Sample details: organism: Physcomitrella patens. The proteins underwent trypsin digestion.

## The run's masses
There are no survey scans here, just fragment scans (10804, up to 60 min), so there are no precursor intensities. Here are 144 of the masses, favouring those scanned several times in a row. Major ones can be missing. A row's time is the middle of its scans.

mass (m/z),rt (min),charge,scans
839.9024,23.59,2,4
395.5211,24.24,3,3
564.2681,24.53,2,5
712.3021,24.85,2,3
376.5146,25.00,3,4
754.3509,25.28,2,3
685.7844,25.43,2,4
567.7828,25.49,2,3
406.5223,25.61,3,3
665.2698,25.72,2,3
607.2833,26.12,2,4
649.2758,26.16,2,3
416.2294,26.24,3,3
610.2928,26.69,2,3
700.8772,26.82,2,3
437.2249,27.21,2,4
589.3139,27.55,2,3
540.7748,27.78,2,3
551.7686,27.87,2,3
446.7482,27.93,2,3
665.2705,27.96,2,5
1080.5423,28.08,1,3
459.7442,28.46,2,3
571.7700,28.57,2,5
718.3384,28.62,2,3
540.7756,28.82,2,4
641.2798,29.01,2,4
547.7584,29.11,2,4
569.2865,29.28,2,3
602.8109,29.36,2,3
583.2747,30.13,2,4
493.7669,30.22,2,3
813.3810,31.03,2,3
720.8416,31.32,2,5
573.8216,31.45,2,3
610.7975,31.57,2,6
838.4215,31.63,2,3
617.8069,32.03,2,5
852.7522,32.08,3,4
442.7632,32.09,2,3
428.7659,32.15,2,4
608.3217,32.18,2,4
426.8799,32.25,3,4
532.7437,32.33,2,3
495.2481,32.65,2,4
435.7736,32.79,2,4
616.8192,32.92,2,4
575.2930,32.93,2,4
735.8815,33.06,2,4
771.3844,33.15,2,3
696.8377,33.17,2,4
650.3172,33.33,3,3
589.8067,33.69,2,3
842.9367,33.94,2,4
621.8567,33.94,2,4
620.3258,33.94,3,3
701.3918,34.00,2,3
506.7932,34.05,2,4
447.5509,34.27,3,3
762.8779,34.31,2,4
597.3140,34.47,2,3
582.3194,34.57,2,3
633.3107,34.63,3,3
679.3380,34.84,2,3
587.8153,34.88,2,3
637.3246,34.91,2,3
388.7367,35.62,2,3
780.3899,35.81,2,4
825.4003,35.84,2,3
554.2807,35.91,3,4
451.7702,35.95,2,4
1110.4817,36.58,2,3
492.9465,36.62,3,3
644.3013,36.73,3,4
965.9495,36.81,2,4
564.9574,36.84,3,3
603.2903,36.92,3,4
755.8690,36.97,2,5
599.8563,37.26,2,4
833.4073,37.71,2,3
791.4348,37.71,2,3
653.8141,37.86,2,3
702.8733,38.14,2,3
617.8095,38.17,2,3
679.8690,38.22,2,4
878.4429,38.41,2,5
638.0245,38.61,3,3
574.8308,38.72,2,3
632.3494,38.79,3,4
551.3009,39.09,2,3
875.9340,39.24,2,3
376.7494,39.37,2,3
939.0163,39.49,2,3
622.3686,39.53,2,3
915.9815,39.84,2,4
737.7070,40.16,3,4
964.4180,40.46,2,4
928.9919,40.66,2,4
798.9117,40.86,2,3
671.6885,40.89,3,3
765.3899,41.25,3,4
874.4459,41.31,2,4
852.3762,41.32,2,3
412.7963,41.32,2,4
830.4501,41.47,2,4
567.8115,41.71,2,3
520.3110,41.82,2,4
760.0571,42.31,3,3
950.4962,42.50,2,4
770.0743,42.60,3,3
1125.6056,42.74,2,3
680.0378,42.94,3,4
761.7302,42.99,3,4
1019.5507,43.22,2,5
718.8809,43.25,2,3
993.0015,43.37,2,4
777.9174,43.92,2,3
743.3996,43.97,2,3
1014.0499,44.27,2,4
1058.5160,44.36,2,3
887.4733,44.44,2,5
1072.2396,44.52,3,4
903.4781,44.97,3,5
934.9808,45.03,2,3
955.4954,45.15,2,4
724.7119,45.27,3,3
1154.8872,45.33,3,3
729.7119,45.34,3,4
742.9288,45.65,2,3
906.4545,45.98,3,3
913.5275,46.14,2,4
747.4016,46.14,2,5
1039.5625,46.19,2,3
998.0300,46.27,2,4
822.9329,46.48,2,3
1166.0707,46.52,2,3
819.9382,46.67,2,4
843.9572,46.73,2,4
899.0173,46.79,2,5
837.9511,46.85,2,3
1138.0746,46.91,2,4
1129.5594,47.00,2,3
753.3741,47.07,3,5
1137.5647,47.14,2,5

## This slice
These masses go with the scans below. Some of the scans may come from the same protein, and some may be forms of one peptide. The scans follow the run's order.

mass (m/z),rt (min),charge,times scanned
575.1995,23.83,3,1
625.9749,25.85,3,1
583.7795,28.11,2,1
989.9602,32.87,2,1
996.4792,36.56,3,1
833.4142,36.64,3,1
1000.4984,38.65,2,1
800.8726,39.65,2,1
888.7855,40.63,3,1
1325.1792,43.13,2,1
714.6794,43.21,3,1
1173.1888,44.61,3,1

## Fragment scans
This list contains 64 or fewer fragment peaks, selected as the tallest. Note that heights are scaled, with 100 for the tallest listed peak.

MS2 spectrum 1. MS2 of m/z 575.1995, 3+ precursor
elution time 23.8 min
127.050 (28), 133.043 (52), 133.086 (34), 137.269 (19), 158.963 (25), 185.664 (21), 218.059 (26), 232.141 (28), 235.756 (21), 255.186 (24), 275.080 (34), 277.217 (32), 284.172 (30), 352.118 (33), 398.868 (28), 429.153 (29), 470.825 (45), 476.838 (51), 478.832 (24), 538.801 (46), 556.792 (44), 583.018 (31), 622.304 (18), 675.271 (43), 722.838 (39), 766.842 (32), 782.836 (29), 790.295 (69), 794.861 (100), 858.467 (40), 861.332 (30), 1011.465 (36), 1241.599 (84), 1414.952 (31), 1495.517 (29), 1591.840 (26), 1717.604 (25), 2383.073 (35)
Leading candidate: C[+57.0215]GPNC[+57.0215]NC[+57.0215]ADC[+57.0215]AC[+57.0215]HK, very likely, 90%
From: Metallothionein (A0A7I4BRI3, Physcomitrium patens)
Interpreted peaks: 133.04 is a1; 218.06 is b2; 284.17 is y2; 429.15 is b4; 675.27 is y5; 790.30 is y6; 861.33 is y7

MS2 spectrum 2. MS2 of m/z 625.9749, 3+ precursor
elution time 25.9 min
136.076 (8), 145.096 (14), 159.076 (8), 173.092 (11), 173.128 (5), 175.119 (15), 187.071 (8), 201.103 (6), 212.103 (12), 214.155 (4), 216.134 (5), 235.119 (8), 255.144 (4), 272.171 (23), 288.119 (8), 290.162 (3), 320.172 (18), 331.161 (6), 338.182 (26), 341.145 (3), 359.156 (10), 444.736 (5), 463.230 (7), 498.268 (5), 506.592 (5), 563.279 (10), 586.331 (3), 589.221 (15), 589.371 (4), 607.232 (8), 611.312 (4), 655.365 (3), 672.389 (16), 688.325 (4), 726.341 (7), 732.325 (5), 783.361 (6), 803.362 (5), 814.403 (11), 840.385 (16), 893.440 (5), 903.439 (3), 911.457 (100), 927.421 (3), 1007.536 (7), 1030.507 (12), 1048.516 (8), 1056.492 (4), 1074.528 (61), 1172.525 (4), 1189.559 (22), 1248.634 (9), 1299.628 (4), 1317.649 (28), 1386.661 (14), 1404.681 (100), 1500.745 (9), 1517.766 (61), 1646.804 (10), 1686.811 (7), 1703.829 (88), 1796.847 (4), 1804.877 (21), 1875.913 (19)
Leading candidate: ATGEISKDGETDRNLNR, near certain, 99%
From: Coatomer subunit beta (LOC112284654, A9S1Z1, Physcomitrium patens)
Interpreted peaks: 145.10 is a2; 159.08 is TG internal; 173.09 is b2; 175.12 is y1; 187.07 is GE internal; 212.10 is b3-H2O; 216.13 is SK internal; 288.12 is TGE internal; 331.16 is a4; 341.15 is b4-H2O; 359.16 is b4; 444.74 is y7++; 655.37 is y5-NH3; 672.39 is y5; 1074.53 is y9; 1172.53 is y10-NH3; 1189.56 is y10; 1299.63 is y11-H2O; 1317.65 is y11; 1386.66 is y12-H2O; 1404.68 is y12; 1500.75 is y13-NH3; 1517.77 is y13; 1646.80 is y14; 1686.81 is y15-NH3; 1703.83 is y15; 1804.88 is y16; 1875.91 is p

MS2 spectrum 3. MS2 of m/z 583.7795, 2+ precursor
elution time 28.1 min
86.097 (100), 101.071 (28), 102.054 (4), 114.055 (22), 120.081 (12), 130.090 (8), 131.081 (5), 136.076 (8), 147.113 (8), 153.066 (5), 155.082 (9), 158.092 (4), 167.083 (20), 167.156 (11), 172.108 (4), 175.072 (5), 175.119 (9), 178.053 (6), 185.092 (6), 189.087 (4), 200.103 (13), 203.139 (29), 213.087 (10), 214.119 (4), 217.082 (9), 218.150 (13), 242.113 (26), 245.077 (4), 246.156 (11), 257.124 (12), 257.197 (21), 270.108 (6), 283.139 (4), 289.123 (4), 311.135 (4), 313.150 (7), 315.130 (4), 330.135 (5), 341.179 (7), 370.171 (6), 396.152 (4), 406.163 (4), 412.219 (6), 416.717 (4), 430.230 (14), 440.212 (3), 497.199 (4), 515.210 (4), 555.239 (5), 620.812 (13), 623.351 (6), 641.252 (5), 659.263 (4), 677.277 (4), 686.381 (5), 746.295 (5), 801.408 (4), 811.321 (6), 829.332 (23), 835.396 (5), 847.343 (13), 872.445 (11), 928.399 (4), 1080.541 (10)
Leading candidate: TDGGTTSGSTVIA, likely, 75%
From: EF-hand domain-containing protein (LOC112282609, A9SM92, Physcomitrium patens), if the peptide is right
Interpreted peaks: 86.10 is imm(L/I); 189.09 is a2; 203.14 is y2; 217.08 is b2; 515.21 is b6-H2O; 659.26 is b8-H2O; 677.28 is b8; 746.30 is b9-H2O; 847.34 is b10-H2O

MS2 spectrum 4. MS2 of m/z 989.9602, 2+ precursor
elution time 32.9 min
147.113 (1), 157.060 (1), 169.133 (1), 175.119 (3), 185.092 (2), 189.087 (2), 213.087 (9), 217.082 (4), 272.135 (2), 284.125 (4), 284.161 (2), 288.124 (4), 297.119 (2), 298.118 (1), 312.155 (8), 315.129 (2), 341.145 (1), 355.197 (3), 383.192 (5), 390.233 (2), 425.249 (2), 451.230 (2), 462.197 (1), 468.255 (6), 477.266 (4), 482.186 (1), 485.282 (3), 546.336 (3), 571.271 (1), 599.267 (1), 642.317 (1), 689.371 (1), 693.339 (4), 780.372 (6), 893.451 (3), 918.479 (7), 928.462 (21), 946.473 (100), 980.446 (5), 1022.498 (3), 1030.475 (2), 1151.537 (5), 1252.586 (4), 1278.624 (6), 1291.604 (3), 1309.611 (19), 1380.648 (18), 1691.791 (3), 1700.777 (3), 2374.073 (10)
Leading candidate: SEAPDVAGTEELSSESGSVK, near certain, 99%
From: Uncharacterized protein (LOC112290514, A0A2K1JMS4, Physcomitrium patens)
Interpreted peaks: 147.11 is y1; 189.09 is a2; 217.08 is b2; 284.13 is APD internal; 312.16 is PDV internal; 383.19 is APDV internal; 390.23 is y4; 477.27 is y5; 482.19 is b5-H2O; 571.27 is a6; 599.27 is b6; 693.34 is y7; 780.37 is y8; 893.45 is y9; 1022.50 is y10; 1151.54 is y11; 1252.59 is y12; 1291.60 is y13-H2O; 1309.61 is y13; 1380.65 is y14; 1691.79 is y17

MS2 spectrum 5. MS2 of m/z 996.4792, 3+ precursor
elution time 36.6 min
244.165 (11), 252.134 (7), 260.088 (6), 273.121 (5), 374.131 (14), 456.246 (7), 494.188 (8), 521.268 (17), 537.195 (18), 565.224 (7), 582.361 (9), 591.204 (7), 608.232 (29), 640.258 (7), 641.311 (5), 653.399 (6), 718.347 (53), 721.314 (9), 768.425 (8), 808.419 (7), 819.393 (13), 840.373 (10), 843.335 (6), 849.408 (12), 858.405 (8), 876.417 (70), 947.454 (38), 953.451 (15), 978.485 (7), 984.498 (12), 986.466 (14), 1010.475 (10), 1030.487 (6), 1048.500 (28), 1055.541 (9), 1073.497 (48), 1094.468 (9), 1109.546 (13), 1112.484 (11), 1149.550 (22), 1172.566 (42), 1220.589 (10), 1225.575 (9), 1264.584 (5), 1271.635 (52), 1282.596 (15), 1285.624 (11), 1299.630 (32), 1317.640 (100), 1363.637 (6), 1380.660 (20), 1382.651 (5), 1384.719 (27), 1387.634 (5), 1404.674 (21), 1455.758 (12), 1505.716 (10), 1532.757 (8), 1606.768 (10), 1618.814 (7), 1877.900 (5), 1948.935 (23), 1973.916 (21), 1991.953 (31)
Leading candidate: SANPPDNSESIIGVTTSPATTAGTPNTSGSR, near certain, 99%
From: CREG-like beta-barrel domain-containing protein (LOC112295595, A0A7I4F947, Physcomitrium patens)
Interpreted peaks: 273.12 is b3; 565.22 is b6-NH3; 640.26 is PPDNSE internal; 718.35 is y7; 819.39 is y8; 858.41 is y9-H2O; 876.42 is y9; 947.45 is y10; 1030.49 is y11-H2O; 1048.50 is y11; 1094.47 is b11-H2O; 1112.48 is b11; 1149.55 is y12; 1220.59 is y13; 1225.58 is b12; 1264.58 is b13-H2O; 1282.60 is b13; 1299.63 is y14-H2O; 1317.64 is y14; 1363.64 is b14-H2O; 1387.63 is y15-NH3; 1404.67 is y15; 1505.72 is y16; 1606.77 is y17

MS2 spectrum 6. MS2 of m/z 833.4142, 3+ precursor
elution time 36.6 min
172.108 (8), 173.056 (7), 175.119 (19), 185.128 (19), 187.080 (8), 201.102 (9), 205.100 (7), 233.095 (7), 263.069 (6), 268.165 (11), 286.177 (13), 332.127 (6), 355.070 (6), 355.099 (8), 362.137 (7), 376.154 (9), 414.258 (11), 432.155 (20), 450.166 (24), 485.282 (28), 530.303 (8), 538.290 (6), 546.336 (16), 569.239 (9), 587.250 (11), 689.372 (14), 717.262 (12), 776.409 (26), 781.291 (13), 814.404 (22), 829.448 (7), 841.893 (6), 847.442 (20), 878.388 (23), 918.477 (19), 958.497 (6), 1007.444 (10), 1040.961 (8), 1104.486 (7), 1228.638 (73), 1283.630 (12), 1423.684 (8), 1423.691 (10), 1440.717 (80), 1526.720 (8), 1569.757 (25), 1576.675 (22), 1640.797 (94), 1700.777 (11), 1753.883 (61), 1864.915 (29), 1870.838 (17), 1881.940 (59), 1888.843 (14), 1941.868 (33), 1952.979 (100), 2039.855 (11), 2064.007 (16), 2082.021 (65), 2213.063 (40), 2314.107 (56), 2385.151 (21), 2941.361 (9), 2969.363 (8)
Leading candidate: IATMEAQLAEPDNREAVEQNLR, near certain, 99%
From: TCHQD class glutathione S-transferase (LOC112290949, A0A7I4ANA2, Physcomitrium patens)
Interpreted peaks: 175.12 is y1; 185.13 is b2; 205.10 is TM-CO internal; 233.10 is TM internal; 268.17 is b3-H2O; 286.18 is b3; 332.13 is MEA internal; 362.14 is TME internal; 530.30 is y4; 829.45 is y7; 958.50 is y8; 1228.64 is y10; 1423.69 is y12-NH3; 1440.72 is y12; 1569.76 is y13; 1640.80 is y14; 1753.88 is y15; 1864.92 is y16-NH3; 1881.94 is y16; 1952.98 is y17; 2064.01 is y18-H2O; 2082.02 is y18; 2213.06 is y19; 2314.11 is y20; 2385.15 is y21

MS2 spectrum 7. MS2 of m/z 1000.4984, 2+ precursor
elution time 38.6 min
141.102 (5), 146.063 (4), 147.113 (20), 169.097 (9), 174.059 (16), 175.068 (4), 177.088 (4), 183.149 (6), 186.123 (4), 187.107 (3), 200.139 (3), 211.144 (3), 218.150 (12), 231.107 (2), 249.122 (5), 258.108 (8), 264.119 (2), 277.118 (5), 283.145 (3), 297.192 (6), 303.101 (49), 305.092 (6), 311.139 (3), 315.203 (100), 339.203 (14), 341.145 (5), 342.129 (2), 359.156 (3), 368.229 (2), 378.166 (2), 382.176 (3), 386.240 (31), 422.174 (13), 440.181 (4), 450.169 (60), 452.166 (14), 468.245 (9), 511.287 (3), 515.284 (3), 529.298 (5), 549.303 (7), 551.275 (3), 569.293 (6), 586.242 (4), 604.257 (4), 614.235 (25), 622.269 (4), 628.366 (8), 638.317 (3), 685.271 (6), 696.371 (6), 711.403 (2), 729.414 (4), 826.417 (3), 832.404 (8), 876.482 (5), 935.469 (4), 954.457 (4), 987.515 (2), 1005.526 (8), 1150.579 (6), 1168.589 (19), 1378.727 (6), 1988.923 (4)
Leading candidate: LTGKEVTFEYPIQETSSA, very likely, 90%
From: 40S ribosomal protein S7 (LOC112286089, A9SXW3, Physcomitrium patens)
Interpreted peaks: 177.09 is y2; 264.12 is y3; 511.29 is b5-H2O; 529.30 is b5; 604.26 is y6-H2O; 622.27 is y6; 628.37 is b6; 711.40 is b7-H2O; 729.41 is b7; 832.40 is y8; 876.48 is b8; 987.52 is b9-H2O; 1005.53 is b9; 1150.58 is b10-H2O; 1168.59 is b10; 1378.73 is b12

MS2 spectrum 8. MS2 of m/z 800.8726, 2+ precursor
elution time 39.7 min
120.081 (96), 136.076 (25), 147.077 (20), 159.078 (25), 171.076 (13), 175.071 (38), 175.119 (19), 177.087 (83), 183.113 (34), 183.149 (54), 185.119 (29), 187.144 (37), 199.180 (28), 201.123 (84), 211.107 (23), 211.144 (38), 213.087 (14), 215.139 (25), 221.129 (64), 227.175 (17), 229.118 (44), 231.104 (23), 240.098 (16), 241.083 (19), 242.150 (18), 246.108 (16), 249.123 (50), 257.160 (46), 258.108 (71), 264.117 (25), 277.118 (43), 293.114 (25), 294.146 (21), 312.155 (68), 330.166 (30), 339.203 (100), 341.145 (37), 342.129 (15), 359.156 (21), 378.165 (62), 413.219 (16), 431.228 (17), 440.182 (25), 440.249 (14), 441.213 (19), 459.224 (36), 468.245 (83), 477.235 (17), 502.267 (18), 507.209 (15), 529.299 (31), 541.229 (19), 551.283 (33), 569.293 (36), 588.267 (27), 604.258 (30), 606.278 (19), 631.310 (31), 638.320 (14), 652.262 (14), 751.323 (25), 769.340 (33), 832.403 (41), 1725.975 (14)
Against scan 7, this peptide measures about 399.25 Da lighter. Recurring here: scan 7's y2, y3 and y8. Moved by the same mass: that scan's b6 to 229.12 (b2 here), b7 to 330.17 (b3 here), b8 to 477.24 (b4 here), b9 to 606.28 (b5 here), b10 to 769.34 (b6 here).
Leading candidate: EVTFEYPIQETSSA, near certain, 99%
From: 40S ribosomal protein S7 (LOC112286089, A9SXW3, Physcomitrium patens)
Interpreted peaks: 120.08 is imm(F); 136.08 is imm(Y); 159.08 is y2-H2O; 177.09 is y2; 201.12 is a2; 211.11 is b2-H2O; 229.12 is b2; 246.11 is y3-H2O; 264.12 is y3; 312.16 is b3-H2O; 330.17 is b3; 339.20 is PIQ internal; 341.15 is QET-H2O internal; 359.16 is QET internal; 378.17 is TFE internal; 440.18 is FEY internal; 459.22 is b4-H2O; 468.25 is PIQE internal; 477.24 is b4; 502.27 is YPIQ internal; 541.23 is TFEY internal; 569.29 is PIQET internal; 588.27 is b5-H2O; 604.26 is y6-H2O; 606.28 is b5; 751.32 is b6-H2O; 769.34 is b6; 832.40 is y8

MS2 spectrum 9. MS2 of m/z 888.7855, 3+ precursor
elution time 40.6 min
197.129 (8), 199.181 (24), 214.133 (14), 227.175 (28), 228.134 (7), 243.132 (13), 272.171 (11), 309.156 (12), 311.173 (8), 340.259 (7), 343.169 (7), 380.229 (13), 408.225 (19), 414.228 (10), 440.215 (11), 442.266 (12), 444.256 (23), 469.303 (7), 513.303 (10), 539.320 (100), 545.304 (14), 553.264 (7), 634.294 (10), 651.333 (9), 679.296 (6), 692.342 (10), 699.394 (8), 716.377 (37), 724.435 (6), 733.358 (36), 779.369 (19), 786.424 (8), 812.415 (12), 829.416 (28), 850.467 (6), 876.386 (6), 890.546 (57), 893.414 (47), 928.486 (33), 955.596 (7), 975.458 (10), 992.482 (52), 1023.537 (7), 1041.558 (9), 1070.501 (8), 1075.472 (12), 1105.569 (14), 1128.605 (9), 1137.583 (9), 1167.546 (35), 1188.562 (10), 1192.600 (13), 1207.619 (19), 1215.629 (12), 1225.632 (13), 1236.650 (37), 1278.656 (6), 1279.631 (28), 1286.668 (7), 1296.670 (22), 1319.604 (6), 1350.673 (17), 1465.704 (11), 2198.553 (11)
Leading candidate: LLLETESPSATTAASSLVNSM[+15.9949]TPTAR, near certain, 99%
From: EF-hand domain-containing protein (LOC112282609, A9SM92, Physcomitrium patens)
Interpreted peaks: 199.18 is a2; 227.18 is b2; 340.26 is b3; 444.26 is y4; 469.30 is b4; 545.30 is y5; 692.34 is y6; 699.39 is b6; 779.37 is y7; 786.42 is b7; 829.42 is y8-CH4SO; 876.39 is y8-NH3; 893.41 is y8; 928.49 is y9-CH4SO; 975.46 is y9-NH3; 992.48 is y9; 1023.54 is b10-H2O; 1105.57 is y10; 1128.61 is y11-CH4SO; 1192.60 is y11; 1215.63 is y12-CH4SO; 1225.63 is b12-H2O; 1279.63 is y12; 1286.67 is y13-CH4SO; 1296.67 is b13-H2O; 1350.67 is y13

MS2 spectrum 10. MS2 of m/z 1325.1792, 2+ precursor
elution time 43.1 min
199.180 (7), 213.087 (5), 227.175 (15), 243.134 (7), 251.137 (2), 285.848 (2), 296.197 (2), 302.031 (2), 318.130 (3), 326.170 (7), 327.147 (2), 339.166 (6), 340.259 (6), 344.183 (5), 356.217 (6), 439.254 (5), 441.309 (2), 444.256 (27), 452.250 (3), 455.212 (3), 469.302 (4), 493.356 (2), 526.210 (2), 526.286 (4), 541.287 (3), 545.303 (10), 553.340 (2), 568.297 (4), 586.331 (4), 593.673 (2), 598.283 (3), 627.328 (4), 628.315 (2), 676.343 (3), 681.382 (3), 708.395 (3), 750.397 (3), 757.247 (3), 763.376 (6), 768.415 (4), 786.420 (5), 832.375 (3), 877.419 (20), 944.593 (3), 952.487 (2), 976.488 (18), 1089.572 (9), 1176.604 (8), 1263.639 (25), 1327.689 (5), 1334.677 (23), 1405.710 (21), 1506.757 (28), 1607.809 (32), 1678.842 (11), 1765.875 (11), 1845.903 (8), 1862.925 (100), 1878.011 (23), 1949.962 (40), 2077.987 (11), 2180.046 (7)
Leading candidate: LLLETESPSATTAASSLVNSMTPTAR with an M+1 precursor, near certain, 99%
From: EF-hand domain-containing protein (LOC112282609, A9SM92, Physcomitrium patens)
Interpreted peaks: 199.18 is a2; 227.18 is b2; 243.13 is LE internal; 318.13 is TES internal; 326.17 is LET-H2O internal; 340.26 is b3; 344.18 is LET internal; 356.22 is LLE internal; 441.31 is a4; 444.26 is y4; 469.30 is b4; 545.30 is y5; 676.34 is y6; 681.38 is b6-H2O; 763.38 is y7; 768.42 is b7-H2O; 786.42 is b7; 877.42 is y8; 976.49 is y9; 1089.57 is y10; 1176.60 is y11; 1263.64 is y12; 1334.68 is y13; 1405.71 is y14; 1506.76 is y15; 1607.81 is y16; 1678.84 is y17; 1765.88 is y18; 1845.90 is y19-NH3; 1862.93 is y19; 1949.96 is y20; 2180.05 is y22

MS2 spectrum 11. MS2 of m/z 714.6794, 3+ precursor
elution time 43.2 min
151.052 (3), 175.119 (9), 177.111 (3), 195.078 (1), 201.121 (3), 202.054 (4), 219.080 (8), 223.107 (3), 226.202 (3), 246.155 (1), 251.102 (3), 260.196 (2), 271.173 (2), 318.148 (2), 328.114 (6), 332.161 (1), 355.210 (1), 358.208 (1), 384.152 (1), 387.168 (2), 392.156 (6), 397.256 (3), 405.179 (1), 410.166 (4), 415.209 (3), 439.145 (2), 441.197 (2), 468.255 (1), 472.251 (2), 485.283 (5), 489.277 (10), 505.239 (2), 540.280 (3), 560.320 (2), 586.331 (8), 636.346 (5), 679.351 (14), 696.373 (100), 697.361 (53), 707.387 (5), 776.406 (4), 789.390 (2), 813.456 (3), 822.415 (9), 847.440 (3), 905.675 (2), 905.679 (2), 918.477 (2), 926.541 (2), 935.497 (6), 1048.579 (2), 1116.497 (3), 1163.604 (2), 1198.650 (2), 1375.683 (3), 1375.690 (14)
Leading candidate: AM[+15.9949]VSYAQPDDLIDFYHLK, near certain, 99%
From: Coatomer subunit beta (LOC112284654, A9S1Z1, Physcomitrium patens)
Interpreted peaks: 219.08 is b2; 260.20 is y2; 318.15 is b3; 328.11 is PDD internal; 387.17 is b4-H2O; 397.26 is y3; 405.18 is b4; 441.20 is PDDL internal; 468.26 is y7++; 560.32 is y4; 707.39 is y5; 822.42 is y6; 918.48 is y7-NH3; 935.50 is y7; 1048.58 is y8; 1163.60 is y9; 1375.69 is y11

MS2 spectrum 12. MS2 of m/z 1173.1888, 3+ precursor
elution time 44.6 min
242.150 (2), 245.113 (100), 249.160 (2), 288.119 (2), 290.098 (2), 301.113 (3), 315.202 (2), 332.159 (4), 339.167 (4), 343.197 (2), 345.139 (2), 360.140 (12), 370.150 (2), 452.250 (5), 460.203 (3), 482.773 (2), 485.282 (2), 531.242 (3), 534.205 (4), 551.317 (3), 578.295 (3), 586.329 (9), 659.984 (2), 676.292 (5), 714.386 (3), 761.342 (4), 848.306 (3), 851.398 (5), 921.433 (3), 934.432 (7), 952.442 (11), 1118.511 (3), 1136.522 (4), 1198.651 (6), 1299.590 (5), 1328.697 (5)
Leading candidate: no reliable match

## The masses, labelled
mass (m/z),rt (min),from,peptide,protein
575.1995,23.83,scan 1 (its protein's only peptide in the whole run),C[+57.0215]GPNC[+57.0215]NC[+57.0215]ADC[+57.0215]AC[+57.0215]HK,Metallothionein (A0A7I4BRI3) (rests on one peptide)
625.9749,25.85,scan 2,ATGEISKDGETDRNLNR,Coatomer subunit beta (A9S1Z1)
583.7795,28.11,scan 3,TDGGTTSGSTVIA (uncertain),"EF-hand domain-containing protein (A9SM92), if the peptide is right"
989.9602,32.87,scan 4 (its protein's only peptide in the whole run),SEAPDVAGTEELSSESGSVK,Uncharacterized protein (A0A2K1JMS4) (rests on one peptide)
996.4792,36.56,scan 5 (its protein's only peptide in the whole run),SANPPDNSESIIGVTTSPATTAGTPNTSGSR,CREG-like beta-barrel domain-containing protein (A0A7I4F947) (rests on one peptide)
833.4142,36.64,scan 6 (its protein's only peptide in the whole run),IATMEAQLAEPDNREAVEQNLR,TCHQD class glutathione S-transferase (A0A7I4ANA2) (rests on one peptide)
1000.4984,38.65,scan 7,LTGKEVTFEYPIQETSSA,40S ribosomal protein S7 (A9SXW3)
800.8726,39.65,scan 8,EVTFEYPIQETSSA,40S ribosomal protein S7 (A9SXW3)
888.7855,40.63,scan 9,LLLETESPSATTAASSLVNSM[+15.9949]TPTAR,EF-hand domain-containing protein (A9SM92)
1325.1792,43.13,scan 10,LLLETESPSATTAASSLVNSMTPTAR with an M+1 precursor,EF-hand domain-containing protein (A9SM92)
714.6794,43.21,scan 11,AM[+15.9949]VSYAQPDDLIDFYHLK,Coatomer subunit beta (A9S1Z1)
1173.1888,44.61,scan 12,unlabelled,-

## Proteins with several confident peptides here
- Scans 2 and 11: 2 peptides of Coatomer subunit beta (LOC112284654, A9S1Z1, Physcomitrium patens). These scans cover residues 669-686 and 707-723 of its 953 residues.
- Scans 7 and 8: 2 peptides of 40S ribosomal protein S7 (LOC112286089, A9SXW3, Physcomitrium patens). These scans cover residues 178-195 of its 195 residues.